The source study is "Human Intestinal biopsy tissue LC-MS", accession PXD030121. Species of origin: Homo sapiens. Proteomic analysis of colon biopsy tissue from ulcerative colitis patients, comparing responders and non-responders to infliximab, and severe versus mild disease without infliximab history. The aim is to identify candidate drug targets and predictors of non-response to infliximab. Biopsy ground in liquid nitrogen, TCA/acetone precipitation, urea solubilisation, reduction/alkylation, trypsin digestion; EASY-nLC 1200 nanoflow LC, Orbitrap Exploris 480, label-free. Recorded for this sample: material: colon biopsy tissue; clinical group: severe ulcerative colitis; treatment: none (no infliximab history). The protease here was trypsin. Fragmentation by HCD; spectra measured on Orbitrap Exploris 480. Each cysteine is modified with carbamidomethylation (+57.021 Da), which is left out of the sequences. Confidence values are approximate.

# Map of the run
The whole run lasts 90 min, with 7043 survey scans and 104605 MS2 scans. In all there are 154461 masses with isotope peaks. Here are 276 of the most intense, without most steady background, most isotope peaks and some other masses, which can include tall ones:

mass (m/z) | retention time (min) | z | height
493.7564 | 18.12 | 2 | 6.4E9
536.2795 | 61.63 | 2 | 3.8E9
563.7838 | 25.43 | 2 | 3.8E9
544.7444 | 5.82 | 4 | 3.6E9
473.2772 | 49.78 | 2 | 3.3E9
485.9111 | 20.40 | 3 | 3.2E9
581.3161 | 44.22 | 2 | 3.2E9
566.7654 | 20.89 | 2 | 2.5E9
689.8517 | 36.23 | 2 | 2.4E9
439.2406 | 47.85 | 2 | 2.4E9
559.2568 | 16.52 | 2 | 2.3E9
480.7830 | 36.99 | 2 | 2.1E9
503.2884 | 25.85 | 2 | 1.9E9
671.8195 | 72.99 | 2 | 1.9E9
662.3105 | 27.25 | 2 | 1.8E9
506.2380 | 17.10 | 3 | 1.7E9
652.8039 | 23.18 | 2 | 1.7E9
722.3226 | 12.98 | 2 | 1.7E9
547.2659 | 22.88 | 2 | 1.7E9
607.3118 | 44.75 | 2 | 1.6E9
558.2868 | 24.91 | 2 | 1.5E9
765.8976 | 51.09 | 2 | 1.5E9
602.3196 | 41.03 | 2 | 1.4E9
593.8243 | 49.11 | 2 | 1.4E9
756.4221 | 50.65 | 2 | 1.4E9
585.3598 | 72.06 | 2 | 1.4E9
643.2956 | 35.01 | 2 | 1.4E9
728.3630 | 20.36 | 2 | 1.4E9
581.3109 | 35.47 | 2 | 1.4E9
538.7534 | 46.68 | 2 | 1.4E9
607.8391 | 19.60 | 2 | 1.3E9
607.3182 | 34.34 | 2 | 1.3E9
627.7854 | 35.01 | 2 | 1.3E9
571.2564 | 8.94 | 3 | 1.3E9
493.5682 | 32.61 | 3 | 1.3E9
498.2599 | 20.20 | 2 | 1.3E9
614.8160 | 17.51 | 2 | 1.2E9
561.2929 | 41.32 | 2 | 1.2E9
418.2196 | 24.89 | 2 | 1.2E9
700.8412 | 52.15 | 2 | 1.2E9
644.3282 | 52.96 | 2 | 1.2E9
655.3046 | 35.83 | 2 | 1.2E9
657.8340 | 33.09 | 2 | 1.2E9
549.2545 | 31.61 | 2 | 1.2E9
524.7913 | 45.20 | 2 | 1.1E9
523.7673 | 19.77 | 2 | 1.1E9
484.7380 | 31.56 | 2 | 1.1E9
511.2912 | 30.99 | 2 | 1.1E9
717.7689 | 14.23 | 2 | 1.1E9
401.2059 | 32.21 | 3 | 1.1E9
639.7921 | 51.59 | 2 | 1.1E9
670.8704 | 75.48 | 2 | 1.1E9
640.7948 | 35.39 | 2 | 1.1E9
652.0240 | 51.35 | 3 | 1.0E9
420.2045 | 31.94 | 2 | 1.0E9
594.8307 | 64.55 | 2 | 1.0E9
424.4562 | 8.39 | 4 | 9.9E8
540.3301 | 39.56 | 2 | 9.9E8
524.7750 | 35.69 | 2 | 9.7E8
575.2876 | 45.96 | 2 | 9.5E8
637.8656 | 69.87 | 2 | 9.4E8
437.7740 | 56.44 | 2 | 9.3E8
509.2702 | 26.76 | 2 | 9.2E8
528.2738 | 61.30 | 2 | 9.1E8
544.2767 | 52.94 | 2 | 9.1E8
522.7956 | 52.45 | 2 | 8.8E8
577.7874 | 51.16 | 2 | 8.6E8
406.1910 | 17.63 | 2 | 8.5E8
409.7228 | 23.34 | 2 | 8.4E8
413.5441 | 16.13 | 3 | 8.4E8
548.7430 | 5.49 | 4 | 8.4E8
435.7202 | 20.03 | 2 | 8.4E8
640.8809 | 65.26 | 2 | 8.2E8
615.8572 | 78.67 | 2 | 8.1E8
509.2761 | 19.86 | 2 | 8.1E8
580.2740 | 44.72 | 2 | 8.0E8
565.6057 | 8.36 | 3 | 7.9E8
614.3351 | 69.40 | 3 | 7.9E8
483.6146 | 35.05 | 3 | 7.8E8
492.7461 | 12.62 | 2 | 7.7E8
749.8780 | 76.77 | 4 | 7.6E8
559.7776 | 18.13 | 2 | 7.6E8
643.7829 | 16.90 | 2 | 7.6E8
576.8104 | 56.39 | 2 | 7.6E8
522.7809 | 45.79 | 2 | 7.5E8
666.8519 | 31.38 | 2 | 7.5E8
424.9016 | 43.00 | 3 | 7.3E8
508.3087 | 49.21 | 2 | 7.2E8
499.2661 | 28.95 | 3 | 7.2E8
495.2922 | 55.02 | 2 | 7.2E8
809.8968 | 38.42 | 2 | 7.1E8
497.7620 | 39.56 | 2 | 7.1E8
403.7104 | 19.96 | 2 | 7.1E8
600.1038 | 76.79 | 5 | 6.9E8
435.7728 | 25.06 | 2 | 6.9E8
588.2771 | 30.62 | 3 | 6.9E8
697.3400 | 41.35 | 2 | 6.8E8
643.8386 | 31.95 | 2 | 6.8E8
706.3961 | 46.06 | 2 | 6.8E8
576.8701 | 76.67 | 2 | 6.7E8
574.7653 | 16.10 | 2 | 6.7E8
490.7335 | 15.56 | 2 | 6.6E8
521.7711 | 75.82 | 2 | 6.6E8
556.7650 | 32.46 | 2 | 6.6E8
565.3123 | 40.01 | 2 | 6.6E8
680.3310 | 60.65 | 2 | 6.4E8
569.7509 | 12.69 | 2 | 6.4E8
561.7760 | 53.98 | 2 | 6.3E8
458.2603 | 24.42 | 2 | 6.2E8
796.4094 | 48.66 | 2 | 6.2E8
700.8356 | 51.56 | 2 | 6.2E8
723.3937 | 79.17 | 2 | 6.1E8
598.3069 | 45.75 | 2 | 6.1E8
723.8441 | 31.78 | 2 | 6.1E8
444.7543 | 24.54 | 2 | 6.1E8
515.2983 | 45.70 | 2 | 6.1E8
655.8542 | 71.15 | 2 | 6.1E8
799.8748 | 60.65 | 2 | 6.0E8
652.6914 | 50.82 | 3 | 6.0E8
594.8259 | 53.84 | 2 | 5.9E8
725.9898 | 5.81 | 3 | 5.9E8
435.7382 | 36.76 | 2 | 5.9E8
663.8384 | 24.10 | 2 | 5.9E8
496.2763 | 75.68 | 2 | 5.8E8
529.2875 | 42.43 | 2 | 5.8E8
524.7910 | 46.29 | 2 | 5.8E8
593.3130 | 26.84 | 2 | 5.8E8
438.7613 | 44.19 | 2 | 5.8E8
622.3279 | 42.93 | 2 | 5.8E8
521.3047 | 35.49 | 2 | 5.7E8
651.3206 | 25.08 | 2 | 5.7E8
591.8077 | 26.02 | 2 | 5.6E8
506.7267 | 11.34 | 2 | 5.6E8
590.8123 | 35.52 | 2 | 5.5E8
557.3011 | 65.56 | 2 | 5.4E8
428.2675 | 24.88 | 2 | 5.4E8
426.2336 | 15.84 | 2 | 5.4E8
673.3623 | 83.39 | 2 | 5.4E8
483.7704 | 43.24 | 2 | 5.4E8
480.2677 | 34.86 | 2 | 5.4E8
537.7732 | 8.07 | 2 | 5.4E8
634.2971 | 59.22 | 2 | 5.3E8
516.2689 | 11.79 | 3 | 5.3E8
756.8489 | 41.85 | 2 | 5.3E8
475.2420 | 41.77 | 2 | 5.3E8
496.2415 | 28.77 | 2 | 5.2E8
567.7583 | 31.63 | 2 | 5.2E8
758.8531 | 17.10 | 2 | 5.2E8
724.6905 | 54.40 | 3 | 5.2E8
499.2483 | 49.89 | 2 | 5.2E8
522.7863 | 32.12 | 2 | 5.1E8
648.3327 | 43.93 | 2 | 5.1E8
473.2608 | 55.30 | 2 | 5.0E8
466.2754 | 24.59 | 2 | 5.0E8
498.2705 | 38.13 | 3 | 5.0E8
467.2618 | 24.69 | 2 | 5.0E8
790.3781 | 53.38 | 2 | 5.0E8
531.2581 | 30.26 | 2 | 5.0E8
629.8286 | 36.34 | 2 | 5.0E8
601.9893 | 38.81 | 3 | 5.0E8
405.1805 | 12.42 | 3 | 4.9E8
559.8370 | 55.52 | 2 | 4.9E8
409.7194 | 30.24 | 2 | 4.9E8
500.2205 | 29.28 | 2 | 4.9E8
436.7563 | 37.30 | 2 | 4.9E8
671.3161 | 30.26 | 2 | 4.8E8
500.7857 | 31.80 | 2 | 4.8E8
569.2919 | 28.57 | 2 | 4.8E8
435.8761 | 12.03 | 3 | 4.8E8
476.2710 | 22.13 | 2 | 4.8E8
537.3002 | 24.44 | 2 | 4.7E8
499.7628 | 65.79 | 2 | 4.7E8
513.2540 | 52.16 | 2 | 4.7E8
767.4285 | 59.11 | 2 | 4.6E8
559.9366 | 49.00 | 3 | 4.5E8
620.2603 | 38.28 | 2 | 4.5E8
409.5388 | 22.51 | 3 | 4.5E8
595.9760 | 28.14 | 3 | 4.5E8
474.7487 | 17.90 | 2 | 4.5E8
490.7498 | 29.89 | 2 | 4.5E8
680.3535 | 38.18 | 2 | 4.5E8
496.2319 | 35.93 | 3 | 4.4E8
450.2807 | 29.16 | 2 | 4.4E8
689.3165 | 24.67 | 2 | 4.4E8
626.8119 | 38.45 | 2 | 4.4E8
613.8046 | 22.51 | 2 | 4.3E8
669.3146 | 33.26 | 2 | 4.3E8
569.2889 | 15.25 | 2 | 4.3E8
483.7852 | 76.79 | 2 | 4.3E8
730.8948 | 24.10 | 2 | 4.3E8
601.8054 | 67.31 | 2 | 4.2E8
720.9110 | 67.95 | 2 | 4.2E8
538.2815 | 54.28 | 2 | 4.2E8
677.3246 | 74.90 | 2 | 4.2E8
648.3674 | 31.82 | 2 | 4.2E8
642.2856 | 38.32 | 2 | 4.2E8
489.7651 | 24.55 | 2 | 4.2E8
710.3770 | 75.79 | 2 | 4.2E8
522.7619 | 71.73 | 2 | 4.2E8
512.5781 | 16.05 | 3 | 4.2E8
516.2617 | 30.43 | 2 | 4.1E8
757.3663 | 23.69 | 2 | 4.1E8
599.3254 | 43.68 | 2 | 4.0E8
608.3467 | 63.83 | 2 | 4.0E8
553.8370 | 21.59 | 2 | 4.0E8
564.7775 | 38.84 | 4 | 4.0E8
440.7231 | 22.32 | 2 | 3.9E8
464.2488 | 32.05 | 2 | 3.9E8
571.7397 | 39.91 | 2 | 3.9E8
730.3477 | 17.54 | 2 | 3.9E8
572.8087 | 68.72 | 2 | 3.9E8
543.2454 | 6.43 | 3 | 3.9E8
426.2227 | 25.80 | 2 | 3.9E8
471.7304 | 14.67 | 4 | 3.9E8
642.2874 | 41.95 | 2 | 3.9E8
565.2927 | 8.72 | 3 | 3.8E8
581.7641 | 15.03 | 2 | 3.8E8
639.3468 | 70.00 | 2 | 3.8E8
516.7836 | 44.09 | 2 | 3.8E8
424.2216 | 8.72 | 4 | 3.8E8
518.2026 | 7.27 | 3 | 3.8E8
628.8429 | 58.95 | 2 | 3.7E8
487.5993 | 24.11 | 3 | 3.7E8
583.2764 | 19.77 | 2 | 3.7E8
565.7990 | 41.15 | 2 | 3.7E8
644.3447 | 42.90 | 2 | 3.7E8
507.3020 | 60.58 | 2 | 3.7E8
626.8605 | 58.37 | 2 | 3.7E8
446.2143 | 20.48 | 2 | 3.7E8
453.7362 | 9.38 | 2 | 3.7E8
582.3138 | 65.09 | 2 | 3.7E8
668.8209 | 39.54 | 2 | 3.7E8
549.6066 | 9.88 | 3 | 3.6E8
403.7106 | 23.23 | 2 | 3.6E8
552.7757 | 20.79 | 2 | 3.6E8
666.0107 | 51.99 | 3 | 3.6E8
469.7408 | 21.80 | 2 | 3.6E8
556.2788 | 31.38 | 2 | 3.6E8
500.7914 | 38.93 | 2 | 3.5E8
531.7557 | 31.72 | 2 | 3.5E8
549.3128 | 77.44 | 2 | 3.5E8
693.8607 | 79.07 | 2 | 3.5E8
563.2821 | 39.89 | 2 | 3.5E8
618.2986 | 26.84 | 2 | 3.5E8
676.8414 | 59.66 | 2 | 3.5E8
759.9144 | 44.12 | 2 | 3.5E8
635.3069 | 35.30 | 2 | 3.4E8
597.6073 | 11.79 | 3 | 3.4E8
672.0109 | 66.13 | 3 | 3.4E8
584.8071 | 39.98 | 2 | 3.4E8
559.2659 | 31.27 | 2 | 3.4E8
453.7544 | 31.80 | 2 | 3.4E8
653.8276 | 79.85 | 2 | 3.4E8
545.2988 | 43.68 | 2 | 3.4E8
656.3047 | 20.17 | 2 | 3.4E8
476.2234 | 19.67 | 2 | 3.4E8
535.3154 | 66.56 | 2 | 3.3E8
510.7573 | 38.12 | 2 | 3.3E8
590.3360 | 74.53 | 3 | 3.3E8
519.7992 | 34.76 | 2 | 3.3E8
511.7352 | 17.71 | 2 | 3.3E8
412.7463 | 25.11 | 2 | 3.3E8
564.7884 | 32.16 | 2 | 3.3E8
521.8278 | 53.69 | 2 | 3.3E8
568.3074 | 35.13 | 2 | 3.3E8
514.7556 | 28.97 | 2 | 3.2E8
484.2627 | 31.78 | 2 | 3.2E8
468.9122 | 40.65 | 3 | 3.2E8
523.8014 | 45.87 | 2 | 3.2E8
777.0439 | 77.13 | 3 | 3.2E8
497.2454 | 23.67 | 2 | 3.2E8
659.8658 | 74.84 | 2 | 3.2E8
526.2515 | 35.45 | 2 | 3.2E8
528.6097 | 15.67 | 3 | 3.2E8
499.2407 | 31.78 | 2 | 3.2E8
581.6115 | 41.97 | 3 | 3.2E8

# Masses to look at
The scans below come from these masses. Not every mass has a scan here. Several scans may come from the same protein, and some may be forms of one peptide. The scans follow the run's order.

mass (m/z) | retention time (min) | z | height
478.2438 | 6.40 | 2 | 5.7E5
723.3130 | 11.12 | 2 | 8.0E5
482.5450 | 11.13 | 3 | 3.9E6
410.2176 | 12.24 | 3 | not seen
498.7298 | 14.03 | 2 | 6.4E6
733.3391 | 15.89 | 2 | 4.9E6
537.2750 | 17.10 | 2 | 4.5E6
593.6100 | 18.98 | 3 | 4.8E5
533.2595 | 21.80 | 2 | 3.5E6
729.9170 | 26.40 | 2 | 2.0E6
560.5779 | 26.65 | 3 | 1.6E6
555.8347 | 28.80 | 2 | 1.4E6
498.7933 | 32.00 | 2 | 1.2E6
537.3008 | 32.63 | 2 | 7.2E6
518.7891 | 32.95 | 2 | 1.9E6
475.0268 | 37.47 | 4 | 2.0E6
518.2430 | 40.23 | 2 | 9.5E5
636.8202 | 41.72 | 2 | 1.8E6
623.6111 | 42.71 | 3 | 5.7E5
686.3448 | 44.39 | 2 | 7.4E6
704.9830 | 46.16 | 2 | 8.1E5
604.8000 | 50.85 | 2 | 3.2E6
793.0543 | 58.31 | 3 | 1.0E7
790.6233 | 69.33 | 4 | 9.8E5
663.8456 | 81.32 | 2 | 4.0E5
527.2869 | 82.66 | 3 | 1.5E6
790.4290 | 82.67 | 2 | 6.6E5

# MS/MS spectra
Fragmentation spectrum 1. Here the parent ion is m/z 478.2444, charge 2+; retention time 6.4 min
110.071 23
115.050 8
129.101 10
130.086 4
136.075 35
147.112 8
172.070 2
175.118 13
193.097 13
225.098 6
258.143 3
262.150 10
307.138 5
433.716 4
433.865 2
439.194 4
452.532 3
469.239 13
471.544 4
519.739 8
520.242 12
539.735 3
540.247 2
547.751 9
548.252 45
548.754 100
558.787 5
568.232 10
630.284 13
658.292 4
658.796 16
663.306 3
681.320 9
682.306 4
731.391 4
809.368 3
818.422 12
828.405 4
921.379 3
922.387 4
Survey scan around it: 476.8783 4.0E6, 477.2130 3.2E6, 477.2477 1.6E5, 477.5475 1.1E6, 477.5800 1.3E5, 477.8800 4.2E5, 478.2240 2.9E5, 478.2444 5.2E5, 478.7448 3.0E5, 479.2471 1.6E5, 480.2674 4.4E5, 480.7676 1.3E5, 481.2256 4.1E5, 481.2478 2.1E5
What each peak is: 110.071 = immonium H | 129.101 = y1-H2O | 130.086 = y1-NH3 | 147.112 = y1 | 225.098 = b2 | 258.143 = y2-NH3 | 439.194 = b4 | 469.239 = p-H2O++ | 568.232 = b5 | 663.306 = b6-H2O | 681.320 = b6 | 731.391 = y6 | 809.368 = b7 | 818.422 = y7
Candidate peptides:
#1 HSVDELQK 0.99

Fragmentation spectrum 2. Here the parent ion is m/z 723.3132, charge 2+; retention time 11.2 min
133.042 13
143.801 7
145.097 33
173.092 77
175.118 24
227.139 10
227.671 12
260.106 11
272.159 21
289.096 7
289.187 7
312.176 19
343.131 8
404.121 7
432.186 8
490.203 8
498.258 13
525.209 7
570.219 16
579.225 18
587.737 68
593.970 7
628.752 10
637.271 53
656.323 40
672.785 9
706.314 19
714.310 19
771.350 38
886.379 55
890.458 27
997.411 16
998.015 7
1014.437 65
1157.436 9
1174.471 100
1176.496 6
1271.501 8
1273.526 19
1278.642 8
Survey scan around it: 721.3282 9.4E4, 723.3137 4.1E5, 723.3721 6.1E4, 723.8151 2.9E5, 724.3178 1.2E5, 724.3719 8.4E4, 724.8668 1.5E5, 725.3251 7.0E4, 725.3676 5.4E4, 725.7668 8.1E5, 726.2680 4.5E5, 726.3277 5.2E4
What each peak is: 133.042 = immonium C(cam) | 145.097 = a2 | 173.092 = b2 | 175.118 = y1 | 260.106 = int. VC | 272.159 = b3 | 289.096 = int. CQ | 312.176 = y2 | 404.121 = int. CQD | 432.186 = b4 | 498.258 = y3 | 579.225 = y9-NH3++ | 587.737 = y9++ | 628.752 = y10-NH3++ | 637.271 = y10++ | 656.323 = y5 | 672.785 = y11++ | 714.310 = p-H2O++ | 771.350 = y6 | 886.379 = y7 | 997.411 = y8-NH3 | 1014.437 = y8 | 1157.436 = y9-NH3 | 1174.471 = y9 | 1271.501 = b11 | 1273.526 = y10
Candidate peptides:
#1 TAVCQDDGTWHR 0.99

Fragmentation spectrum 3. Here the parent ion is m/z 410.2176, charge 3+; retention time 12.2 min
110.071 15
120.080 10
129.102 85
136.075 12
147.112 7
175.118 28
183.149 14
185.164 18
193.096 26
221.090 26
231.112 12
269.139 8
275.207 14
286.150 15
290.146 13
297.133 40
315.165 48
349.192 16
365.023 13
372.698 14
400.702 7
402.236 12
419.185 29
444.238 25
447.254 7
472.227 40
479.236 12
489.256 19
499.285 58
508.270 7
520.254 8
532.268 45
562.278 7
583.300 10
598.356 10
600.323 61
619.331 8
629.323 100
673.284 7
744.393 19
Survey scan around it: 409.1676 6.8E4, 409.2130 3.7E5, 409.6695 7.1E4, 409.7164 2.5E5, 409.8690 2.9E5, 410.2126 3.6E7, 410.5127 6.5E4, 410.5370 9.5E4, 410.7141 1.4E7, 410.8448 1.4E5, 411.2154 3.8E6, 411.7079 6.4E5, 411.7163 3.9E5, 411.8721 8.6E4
What each peak is: 175.118 = y1 | 286.150 = b2 | 290.146 = y2 | 315.165 = y5++ | 349.192 = b5++ | 419.185 = y3 | 444.238 = a3 | 472.227 = b3 | 532.268 = y4 | 583.300 = b4-NH3 | 600.323 = b4 | 629.323 = y5
Candidate peptides:
#1 REWKPLEDR 0.99

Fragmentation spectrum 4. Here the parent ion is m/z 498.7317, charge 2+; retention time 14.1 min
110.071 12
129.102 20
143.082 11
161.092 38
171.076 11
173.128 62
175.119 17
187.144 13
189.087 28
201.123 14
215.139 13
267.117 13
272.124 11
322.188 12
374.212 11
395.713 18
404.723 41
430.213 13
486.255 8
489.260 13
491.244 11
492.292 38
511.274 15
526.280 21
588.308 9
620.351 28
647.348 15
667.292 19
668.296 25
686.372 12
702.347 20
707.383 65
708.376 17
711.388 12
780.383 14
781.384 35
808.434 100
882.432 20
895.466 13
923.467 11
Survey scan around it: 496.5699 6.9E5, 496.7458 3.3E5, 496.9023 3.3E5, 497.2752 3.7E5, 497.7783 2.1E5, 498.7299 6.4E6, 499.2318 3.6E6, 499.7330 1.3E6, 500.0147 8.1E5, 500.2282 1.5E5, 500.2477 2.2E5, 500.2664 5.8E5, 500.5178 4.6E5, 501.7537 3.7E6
What each peak is: none
Candidate peptides: unknown
Part of the spectrum fits: SILEKDPSIHQAR (3+), giving 175.119 = y1 | 201.123 = b2 | 374.212 = y3 | 511.274 = y4 | 686.372 = b6 | 711.388 = y6 | 923.467 = y8

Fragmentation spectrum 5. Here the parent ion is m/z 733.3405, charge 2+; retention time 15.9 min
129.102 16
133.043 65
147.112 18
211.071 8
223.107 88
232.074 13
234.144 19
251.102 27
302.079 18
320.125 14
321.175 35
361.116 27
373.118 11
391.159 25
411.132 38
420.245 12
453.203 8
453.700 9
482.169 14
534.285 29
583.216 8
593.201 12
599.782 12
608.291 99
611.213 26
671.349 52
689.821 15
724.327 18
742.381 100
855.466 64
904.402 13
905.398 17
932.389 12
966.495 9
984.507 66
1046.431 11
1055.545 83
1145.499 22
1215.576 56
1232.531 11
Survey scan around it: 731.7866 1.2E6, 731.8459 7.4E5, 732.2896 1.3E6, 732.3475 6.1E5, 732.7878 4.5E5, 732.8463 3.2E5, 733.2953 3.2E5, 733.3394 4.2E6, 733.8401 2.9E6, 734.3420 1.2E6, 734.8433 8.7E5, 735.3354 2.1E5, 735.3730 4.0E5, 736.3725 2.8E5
What each peak is: 129.102 = y1-H2O | 133.043 = immonium C(cam) | 147.112 = y1 | 223.107 = a2 | 232.074 = int. CA | 234.144 = y2 | 251.102 = b2 | 321.175 = y3 | 361.116 = int. CAE | 411.132 = b3 | 420.245 = y4 | 482.169 = b4 | 534.285 = y5 | 583.216 = a5 | 593.201 = b5-H2O | 599.782 = y11-NH3++ | 608.291 = y11++ | 611.213 = b5 | 671.349 = y6 | 689.821 = y12++ | 724.327 = p-H2O++ | 742.381 = y7 | 855.466 = y8 | 932.389 = b8 | 966.495 = y9-H2O | 984.507 = y9 | 1046.431 = b9 | 1055.545 = y10 | 1145.499 = b10 | 1215.576 = y11 | 1232.531 = b11
Candidate peptides:
#1 SYCAEIAHNVSSK 0.99

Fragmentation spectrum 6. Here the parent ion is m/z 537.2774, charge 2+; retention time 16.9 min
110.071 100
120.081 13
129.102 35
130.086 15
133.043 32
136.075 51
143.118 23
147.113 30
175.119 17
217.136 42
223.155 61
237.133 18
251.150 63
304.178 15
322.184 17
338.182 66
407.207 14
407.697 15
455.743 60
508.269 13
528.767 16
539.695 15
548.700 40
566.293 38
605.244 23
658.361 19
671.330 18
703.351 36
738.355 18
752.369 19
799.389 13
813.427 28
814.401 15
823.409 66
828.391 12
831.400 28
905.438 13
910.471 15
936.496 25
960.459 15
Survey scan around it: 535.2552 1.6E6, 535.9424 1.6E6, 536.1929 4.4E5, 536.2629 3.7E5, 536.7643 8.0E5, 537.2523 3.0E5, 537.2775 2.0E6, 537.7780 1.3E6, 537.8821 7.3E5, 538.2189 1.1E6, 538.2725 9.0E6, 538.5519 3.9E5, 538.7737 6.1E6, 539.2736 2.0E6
What each peak is: 110.071 = immonium H | 129.102 = y1-H2O | 130.086 = y1-NH3 | 136.075 = immonium Y | 147.113 = y1 | 223.155 = a2 | 251.150 = b2 | 528.767 = p-NH3++ | 799.389 = b6 | 823.409 = y6 | 936.496 = y7
Candidate peptides:
#1 HIYNRDQK 0.98

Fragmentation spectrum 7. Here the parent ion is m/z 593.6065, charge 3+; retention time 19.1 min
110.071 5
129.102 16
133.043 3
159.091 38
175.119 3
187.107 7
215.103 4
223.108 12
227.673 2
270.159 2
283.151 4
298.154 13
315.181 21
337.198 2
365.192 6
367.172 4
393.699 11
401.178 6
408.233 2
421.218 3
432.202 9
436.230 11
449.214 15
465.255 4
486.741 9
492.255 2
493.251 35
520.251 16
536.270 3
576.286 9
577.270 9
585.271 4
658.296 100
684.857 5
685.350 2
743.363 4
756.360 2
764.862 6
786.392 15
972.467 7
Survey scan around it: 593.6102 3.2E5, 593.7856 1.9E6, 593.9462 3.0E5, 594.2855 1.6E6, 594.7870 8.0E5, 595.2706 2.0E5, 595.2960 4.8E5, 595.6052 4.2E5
What each peak is: 110.071 = immonium H | 133.043 = immonium C(cam) | 175.119 = y1 | 223.108 = a2 | 684.857 = y12++ | 756.360 = y13-NH3++ | 764.862 = y13++
Candidate peptides:
#1 SYCAEIAHNVSSK[+43.0058]NR 0.25
#2 something unlisted 0.75

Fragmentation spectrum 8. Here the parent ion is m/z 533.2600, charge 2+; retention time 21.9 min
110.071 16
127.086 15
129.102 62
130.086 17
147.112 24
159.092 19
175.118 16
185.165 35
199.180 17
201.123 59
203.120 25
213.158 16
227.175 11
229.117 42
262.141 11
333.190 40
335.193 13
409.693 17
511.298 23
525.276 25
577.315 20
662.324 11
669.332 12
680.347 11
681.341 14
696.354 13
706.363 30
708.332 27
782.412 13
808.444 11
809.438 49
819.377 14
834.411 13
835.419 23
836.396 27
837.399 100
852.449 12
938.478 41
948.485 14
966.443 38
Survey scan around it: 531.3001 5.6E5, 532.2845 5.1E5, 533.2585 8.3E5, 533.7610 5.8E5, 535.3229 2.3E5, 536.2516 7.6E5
What each peak is: 129.102 = y1-H2O | 130.086 = y1-NH3 | 147.112 = y1 | 201.123 = a2 | 229.117 = b2 | 335.193 = y3 | 577.315 = y5 | 706.363 = y6 | 819.377 = y7-H2O | 837.399 = y7 | 966.443 = y8
Candidate peptides:
#1 VEMEELTSK 0.99

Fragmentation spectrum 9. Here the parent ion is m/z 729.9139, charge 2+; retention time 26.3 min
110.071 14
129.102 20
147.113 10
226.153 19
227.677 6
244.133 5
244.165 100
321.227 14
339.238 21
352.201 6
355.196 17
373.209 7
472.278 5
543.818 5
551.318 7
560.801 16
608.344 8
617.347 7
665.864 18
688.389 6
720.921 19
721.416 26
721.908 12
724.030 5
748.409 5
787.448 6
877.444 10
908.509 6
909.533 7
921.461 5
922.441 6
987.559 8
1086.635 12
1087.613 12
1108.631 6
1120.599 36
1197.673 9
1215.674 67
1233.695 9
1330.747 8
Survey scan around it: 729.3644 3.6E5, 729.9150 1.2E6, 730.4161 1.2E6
What each peak is: 110.071 = immonium H | 129.102 = y1-H2O | 147.113 = y1 | 226.153 = b2 | 244.165 = y2 | 321.227 = b3-H2O | 339.238 = b3 | 355.196 = y3-H2O | 373.209 = y3 | 472.278 = y4 | 543.818 = b10++ | 551.318 = b5 | 560.801 = y10++ | 608.344 = b11++ | 617.347 = y11++ | 665.864 = y12++ | 688.389 = b6 | 720.921 = p-H2O++ | 721.416 = p-NH3++ | 787.448 = b7 | 908.509 = y8 | 987.559 = b9 | 1086.635 = b10 | 1120.599 = y10 | 1197.673 = b11-H2O | 1215.674 = b11 | 1233.695 = y11 | 1330.747 = y12
Candidate peptides:
#1 KPLPDHVSIVEPK 0.99

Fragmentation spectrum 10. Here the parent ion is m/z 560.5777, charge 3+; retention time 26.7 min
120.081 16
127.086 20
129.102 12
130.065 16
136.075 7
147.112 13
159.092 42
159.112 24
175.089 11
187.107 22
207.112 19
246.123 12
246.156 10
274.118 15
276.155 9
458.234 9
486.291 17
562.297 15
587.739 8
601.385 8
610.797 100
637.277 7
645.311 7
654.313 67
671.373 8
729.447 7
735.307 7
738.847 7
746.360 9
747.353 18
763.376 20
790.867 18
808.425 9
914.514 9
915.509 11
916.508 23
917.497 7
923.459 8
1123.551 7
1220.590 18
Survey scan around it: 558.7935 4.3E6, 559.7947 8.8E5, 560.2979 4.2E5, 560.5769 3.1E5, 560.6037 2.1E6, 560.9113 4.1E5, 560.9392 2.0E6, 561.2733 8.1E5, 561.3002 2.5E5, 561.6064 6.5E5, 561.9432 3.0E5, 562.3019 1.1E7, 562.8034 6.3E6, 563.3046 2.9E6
What each peak is: 120.081 = immonium F | 159.092 = immonium W | 207.112 = a2 | 587.739 = y9++ | 637.277 = y10++
Candidate peptides:
#1 SFTAVCQDDGTWHR 0.60
#2 SSEGESPDFPEELEK 0.10
#3 something unlisted 0.30

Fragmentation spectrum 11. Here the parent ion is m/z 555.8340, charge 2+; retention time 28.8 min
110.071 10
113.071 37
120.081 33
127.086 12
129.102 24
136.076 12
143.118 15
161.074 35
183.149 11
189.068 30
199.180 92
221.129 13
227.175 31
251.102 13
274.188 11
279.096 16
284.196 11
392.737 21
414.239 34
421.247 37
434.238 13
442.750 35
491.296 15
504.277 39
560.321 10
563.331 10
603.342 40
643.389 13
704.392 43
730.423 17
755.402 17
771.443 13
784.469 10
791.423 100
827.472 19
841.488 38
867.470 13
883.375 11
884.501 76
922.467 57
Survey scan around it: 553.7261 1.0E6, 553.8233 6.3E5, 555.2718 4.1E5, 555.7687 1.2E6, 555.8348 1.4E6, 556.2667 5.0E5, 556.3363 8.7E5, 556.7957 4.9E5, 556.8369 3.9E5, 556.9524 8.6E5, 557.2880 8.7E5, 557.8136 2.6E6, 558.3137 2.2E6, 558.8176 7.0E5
What each peak is: 129.102 = y1-H2O | 199.180 = a2 | 227.175 = b2 | 284.196 = b3 | 414.239 = y8++ | 434.238 = y9-NH3++ | 442.750 = y9++ | 560.321 = y5 | 730.423 = y7 | 827.472 = y8 | 867.470 = y9-NH3 | 884.501 = y9
Candidate peptides:
#1 ILGPGLNK[+43.0058]AGK 0.35
#2 something unlisted 0.65

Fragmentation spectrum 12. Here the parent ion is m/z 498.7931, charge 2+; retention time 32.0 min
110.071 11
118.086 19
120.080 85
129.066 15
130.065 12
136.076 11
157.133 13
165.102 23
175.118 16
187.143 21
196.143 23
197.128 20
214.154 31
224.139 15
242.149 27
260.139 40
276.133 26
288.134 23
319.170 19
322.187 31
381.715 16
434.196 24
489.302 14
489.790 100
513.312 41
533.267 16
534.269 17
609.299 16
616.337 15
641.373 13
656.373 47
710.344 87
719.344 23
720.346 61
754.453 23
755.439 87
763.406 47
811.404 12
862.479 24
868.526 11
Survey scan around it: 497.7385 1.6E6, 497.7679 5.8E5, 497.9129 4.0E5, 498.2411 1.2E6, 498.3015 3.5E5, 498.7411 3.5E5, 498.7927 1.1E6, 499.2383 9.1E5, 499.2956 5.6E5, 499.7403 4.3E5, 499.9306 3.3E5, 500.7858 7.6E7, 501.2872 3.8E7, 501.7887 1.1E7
What each peak is: 118.086 = y1 | 214.154 = a2 | 224.139 = b2-H2O | 242.149 = b2 | 381.715 = b7-H2O++ | 489.790 = p-H2O++ | 656.373 = y6 | 755.439 = y7 | 763.406 = b7-NH3 | 862.479 = b8-NH3 | 868.526 = y8
Candidate peptides:
#1 QLVARPDVV 0.99

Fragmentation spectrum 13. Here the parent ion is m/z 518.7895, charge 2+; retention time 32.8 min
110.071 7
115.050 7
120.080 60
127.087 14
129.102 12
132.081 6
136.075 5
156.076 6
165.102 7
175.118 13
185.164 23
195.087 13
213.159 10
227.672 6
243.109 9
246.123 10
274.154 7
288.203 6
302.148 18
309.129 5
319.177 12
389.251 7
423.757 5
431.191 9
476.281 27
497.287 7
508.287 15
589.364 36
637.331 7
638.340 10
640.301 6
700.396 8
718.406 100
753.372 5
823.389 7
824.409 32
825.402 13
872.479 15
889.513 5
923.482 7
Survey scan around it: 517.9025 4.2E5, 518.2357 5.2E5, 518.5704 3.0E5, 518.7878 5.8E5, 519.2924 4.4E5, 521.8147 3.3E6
What each peak is: 120.080 = immonium F | 175.118 = y1 | 288.203 = y2 | 302.148 = b2-NH3 | 319.177 = b2 | 389.251 = y3 | 431.191 = b3-NH3 | 476.281 = y4 | 589.364 = y5 | 700.396 = y6-H2O | 718.406 = y6 | 872.479 = y7-NH3 | 889.513 = y7
Candidate peptides:
#1 FK[+43.0058]ELSTLR 0.80
#2 [+43.0058]-FKELSTLR 0.10

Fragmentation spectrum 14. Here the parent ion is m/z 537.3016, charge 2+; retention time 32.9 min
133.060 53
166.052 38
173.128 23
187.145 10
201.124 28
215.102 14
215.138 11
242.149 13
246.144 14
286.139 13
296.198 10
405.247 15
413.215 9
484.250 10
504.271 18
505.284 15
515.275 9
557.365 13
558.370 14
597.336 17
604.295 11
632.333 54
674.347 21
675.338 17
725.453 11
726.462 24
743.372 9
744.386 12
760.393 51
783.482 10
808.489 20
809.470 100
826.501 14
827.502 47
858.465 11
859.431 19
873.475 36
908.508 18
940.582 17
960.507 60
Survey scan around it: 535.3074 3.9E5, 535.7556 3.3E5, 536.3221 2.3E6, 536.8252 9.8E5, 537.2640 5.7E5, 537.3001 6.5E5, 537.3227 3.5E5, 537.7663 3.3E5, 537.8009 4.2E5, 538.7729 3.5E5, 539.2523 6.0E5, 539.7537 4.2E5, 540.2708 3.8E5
What each peak is: 173.128 = a2 | 201.124 = b2 | 296.198 = b3-H2O | 504.271 = y4 | 632.333 = y5 | 743.372 = y6-NH3 | 760.393 = y6 | 873.475 = y7 | 960.507 = y8
Candidate peptides:
#1 ISLQQELSR 0.99

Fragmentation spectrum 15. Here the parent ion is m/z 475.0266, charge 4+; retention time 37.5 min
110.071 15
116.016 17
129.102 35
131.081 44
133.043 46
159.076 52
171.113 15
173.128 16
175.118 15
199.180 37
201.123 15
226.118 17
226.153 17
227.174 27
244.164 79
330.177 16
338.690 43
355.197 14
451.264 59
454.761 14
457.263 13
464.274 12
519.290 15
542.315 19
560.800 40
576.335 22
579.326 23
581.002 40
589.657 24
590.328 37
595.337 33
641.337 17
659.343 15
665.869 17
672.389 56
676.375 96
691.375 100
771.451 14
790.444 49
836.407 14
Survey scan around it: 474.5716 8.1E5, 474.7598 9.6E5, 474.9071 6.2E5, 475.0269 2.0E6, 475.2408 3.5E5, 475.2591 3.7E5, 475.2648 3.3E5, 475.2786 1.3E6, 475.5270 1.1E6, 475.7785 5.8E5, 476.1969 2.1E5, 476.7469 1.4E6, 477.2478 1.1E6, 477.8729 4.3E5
What each peak is: 110.071 = immonium H | 129.102 = y1-H2O | 171.113 = b2 | 226.153 = y2-H2O | 244.164 = y2 | 355.197 = y3-H2O | 454.761 = y8++ | 560.800 = y10++ | 576.335 = y15+++ | 595.337 = y16+++ | 659.343 = int. PLPDHV | 665.869 = y12++ | 672.389 = y6 | 771.451 = y7
Candidate peptides:
#1 IGPK[+43.0058]KPLPDHVSIVEPK 0.45
#2 IGPKK[+43.0058]PLPDHVSIVEPK 0.40

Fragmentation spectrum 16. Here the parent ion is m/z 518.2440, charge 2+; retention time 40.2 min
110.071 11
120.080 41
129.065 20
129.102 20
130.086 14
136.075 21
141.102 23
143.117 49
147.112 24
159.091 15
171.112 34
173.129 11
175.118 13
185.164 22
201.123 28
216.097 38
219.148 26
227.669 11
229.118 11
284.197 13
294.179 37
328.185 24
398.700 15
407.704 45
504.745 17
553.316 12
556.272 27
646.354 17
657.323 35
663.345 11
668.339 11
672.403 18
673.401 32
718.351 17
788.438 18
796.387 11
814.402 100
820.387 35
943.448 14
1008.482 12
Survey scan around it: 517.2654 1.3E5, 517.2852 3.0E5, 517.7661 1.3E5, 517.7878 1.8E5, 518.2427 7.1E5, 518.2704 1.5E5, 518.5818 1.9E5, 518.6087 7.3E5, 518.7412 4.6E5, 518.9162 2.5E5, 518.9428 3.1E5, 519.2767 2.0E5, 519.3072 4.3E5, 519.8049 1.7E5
What each peak is: 120.080 = immonium F | 129.102 = y1-H2O | 130.086 = y1-NH3 | 136.075 = immonium Y | 147.112 = y1 | 216.097 = b2 | 294.179 = y2 | 556.272 = y4 | 657.323 = y5 | 820.387 = y6
Candidate peptides:
#1 TNYTFDFK 0.99

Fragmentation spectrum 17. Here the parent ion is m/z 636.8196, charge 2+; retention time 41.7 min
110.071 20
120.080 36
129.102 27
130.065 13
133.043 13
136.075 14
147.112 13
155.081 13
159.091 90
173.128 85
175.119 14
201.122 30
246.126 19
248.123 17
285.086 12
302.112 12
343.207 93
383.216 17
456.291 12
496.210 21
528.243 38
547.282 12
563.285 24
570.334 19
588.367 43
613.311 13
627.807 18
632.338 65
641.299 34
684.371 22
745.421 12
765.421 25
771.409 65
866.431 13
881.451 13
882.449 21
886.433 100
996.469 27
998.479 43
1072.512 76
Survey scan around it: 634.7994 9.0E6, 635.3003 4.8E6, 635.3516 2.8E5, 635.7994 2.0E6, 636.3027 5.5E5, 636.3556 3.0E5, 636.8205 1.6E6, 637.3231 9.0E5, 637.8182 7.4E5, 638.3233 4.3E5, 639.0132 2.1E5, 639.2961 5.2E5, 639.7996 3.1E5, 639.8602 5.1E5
What each peak is: 159.091 = immonium W | 173.128 = a2 | 175.119 = y1 | 201.122 = b2 | 302.112 = int. WD | 343.207 = y3 | 456.291 = y4 | 528.243 = y9-NH3++ | 570.334 = y5 | 627.807 = p-H2O++ | 684.371 = y6 | 771.409 = y7 | 886.433 = y8 | 1072.512 = y9
Candidate peptides:
#1 SLWDSNNIPAR 0.99

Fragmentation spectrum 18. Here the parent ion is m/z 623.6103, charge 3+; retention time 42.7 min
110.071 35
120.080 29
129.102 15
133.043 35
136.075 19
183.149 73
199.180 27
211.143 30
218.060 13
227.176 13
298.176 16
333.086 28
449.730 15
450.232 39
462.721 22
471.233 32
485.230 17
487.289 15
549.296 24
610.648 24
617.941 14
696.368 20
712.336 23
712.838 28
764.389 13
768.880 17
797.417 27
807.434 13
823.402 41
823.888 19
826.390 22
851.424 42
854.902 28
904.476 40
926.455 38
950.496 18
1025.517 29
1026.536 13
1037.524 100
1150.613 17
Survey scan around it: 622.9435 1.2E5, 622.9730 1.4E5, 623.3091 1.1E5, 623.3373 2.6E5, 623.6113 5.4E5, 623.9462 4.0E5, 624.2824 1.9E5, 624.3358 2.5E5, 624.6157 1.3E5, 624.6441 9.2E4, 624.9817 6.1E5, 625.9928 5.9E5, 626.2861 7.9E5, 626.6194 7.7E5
What each peak is: 110.071 = immonium H | 120.080 = immonium F | 133.043 = a1 | 218.060 = b2 | 333.086 = b3 | 450.232 = y4 | 549.296 = y5 | 617.941 = p-NH3+++ | 696.368 = y6 | 712.336 = y12++ | 712.838 = y12++ isotope | 768.880 = y13++ | 797.417 = y7 | 826.390 = y14++ | 854.902 = y15++ | 926.455 = y8 | 1025.517 = y9
Candidate peptides:
#1 CGDLCTHVETFVSSTR 0.99

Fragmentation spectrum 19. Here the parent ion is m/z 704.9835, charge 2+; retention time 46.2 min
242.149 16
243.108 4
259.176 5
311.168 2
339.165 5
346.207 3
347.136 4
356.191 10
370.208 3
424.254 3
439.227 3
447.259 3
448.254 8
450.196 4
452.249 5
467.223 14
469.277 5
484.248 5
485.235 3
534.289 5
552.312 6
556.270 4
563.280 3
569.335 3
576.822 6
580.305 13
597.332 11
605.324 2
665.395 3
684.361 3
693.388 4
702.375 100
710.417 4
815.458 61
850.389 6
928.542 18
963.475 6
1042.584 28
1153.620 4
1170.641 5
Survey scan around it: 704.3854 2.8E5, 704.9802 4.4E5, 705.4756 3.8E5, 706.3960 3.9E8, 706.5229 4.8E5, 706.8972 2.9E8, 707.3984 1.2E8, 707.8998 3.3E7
What each peak is: none
Candidate peptides: none found
Part of the spectrum fits: TMNVLAESDPGFK (2+), giving 347.136 = b3 | 448.254 = y4 | 563.280 = y5 | 850.389 = y8 | 963.475 = y9

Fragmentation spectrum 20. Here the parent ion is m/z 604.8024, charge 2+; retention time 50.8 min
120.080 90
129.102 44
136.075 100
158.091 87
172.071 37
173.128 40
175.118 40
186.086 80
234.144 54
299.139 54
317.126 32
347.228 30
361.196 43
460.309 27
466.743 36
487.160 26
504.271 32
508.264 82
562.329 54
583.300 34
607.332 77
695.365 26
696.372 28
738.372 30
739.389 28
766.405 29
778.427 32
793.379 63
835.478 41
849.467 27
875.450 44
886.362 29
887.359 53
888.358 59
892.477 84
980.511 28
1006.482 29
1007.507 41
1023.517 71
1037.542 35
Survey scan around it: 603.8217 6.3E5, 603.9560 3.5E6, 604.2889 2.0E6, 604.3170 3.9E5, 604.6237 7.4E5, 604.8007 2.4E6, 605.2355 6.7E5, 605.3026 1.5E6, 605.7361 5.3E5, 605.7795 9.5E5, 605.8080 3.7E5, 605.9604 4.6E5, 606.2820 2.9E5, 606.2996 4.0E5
What each peak is: 120.080 = immonium F | 158.091 = a2 | 175.118 = y1 | 186.086 = b2 | 317.126 = b3 | 361.196 = y2 | 508.264 = y3 | 607.332 = y4 | 778.427 = y5 | 875.450 = y6-NH3 | 892.477 = y6 | 1006.482 = y7-NH3 | 1023.517 = y7
Candidate peptides:
#1 NAMNK[+43.0058]VFWR 0.90

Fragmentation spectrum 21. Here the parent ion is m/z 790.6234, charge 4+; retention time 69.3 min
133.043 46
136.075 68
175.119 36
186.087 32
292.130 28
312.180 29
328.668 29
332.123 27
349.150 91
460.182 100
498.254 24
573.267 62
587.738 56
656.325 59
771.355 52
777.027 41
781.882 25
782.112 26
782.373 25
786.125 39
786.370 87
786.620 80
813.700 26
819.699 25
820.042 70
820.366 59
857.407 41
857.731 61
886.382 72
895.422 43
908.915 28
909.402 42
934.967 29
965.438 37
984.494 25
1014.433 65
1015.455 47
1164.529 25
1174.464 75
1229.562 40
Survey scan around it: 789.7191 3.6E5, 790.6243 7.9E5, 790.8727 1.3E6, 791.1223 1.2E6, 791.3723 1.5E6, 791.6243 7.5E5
Relative to scan 2, this peptide measures about 1713.85 Da heavier. The peaks in common include that scan's y2, y3, y5, y6, y7, y8, y9 and y9++.
What each peak is: 133.043 = immonium C(cam) | 136.075 = immonium Y | 175.119 = y1 | 186.087 = b2 | 292.130 = int. YQ | 312.180 = y2 | 328.668 = y5++ | 332.123 = b3-NH3 | 349.150 = b3 | 460.182 = b4-NH3 | 498.254 = y3 | 573.267 = b5-NH3 | 587.738 = y9++ | 656.325 = y5 | 771.355 = y6 | 786.125 = p-H2O++++ | 786.370 = p-NH3++++ | 786.620 = p-NH3++++ isotope | 819.699 = y21+++ | 857.407 = y22+++ | 886.382 = y7 | 934.967 = b17-H2O++ | 965.438 = y16++ | 984.494 = b18-H2O++ | 1014.433 = y8 | 1164.529 = y20++ | 1174.464 = y9
Candidate peptides:
#1 QGYQLIEGNQVLHSFTAVCQDDGTWHR 0.99

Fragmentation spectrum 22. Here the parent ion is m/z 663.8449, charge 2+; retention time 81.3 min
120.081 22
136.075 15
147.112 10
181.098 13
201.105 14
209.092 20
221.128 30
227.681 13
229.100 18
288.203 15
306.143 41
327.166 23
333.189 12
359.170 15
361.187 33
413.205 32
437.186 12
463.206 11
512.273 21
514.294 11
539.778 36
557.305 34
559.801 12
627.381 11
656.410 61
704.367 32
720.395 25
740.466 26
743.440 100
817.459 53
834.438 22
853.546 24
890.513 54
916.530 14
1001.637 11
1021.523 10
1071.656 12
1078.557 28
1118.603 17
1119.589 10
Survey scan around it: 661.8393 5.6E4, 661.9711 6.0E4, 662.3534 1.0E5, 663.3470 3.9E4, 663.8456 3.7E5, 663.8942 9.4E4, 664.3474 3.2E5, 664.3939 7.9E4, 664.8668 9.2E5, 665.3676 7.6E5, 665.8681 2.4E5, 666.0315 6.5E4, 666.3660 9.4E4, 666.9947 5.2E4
What each peak is: 120.081 = immonium F | 181.098 = a2 | 209.092 = b2 | 306.143 = b3 | 333.189 = y3 | 437.186 = b4 | 559.801 = y10++ | 656.410 = y6 | 743.440 = y7 | 890.513 = y8 | 1118.603 = y10
Candidate peptides:
#1 [-17.0265]-QPPMFSPLISAR 0.99

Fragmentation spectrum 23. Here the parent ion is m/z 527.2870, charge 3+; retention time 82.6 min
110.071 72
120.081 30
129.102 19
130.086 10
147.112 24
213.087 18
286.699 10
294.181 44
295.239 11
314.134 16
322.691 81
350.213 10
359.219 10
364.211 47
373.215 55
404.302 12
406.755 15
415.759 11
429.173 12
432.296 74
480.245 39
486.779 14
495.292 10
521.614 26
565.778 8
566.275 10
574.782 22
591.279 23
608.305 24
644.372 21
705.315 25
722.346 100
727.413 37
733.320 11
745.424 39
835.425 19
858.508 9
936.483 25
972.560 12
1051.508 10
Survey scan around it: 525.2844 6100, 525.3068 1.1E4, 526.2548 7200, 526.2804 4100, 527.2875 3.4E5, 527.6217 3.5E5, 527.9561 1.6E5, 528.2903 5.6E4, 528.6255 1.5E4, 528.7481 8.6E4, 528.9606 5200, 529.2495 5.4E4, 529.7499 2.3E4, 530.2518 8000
What each peak is: 129.102 = y1-H2O | 130.086 = y1-NH3 | 147.112 = y1 | 521.614 = p-NH3+++ | 591.279 = y5-NH3 | 608.305 = y5 | 644.372 = b7 | 705.315 = y6-NH3 | 722.346 = y6 | 727.413 = b8-H2O | 835.425 = y7 | 858.508 = b9 | 936.483 = y8
Candidate peptides:
#1 SSTVGLVTLNDM[+15.9949]KAK 0.90

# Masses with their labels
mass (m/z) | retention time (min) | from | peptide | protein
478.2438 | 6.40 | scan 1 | HSVDELQK | SHTN1
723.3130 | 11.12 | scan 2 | TAVCQDDGTWHR | C1R
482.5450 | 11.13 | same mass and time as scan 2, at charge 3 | TAVCQDDGTWHR | C1R
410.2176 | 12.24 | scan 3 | REWKPLEDR | SLC44A1
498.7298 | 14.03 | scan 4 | unknown | -
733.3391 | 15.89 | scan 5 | SYCAEIAHNVSSK | RPL32
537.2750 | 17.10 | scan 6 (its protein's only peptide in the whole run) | HIYNRDQK | SLF1 (rests on one peptide)
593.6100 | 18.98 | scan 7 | SYCAEIAHNVSSK[+43.0058]NR (only a guess) | RPL32, if the peptide is right
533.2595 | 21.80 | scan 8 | VEMEELTSK | GOLGA4
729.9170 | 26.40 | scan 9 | KPLPDHVSIVEPK | RPS3
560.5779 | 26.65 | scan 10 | SFTAVCQDDGTWHR (uncertain) | C1R, if the peptide is right
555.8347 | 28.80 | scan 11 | ILGPGLNK[+43.0058]AGK (only a guess) | RPL10A, if the peptide is right
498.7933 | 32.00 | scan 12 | QLVARPDVV | SF3B2
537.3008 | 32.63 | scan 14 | ISLQQELSR | GOLGA4
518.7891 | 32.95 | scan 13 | FK[+43.0058]ELSTLR (site uncertain) | SPTAN1
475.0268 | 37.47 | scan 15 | IGPK[+43.0058]KPLPDHVSIVEPK (site uncertain) | RPS3
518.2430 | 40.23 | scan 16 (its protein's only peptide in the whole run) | TNYTFDFK | CNOT6L (or a close relative) (rests on one peptide)
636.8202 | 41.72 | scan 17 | SLWDSNNIPAR | LTBP2
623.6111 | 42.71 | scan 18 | CGDLCTHVETFVSSTR | CLPX
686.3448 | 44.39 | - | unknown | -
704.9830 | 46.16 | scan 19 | unknown | -
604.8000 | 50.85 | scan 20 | NAMNK[+43.0058]VFWR | ECH1
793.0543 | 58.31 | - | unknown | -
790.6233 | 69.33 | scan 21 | QGYQLIEGNQVLHSFTAVCQDDGTWHR | C1R
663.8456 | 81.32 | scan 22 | [-17.0265]-QPPMFSPLISAR | ITSN2
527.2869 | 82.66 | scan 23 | SSTVGLVTLNDM[+15.9949]KAK | FAM50A
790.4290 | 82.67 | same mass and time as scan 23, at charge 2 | SSTVGLVTLNDM[+15.9949]KAK | FAM50A

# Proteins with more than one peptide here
- Scans 2 and 21: 2 peptides of Complement C1r subcomponent (C1R, P00736). These scans cover residues 340-366 of its 705 residues. Scan 10 may belong here too.
- Scans 8 and 14: 2 peptides of Golgin subfamily A member 4 (GOLGA4, Q13439). These scans cover residues 453-461 and 1872-1880 of its 2230 residues.
- Scans 9 and 15: 2 peptides of Small ribosomal subunit protein uS3 (RPS3, P23396). These scans cover residues 198-214 of its 243 residues.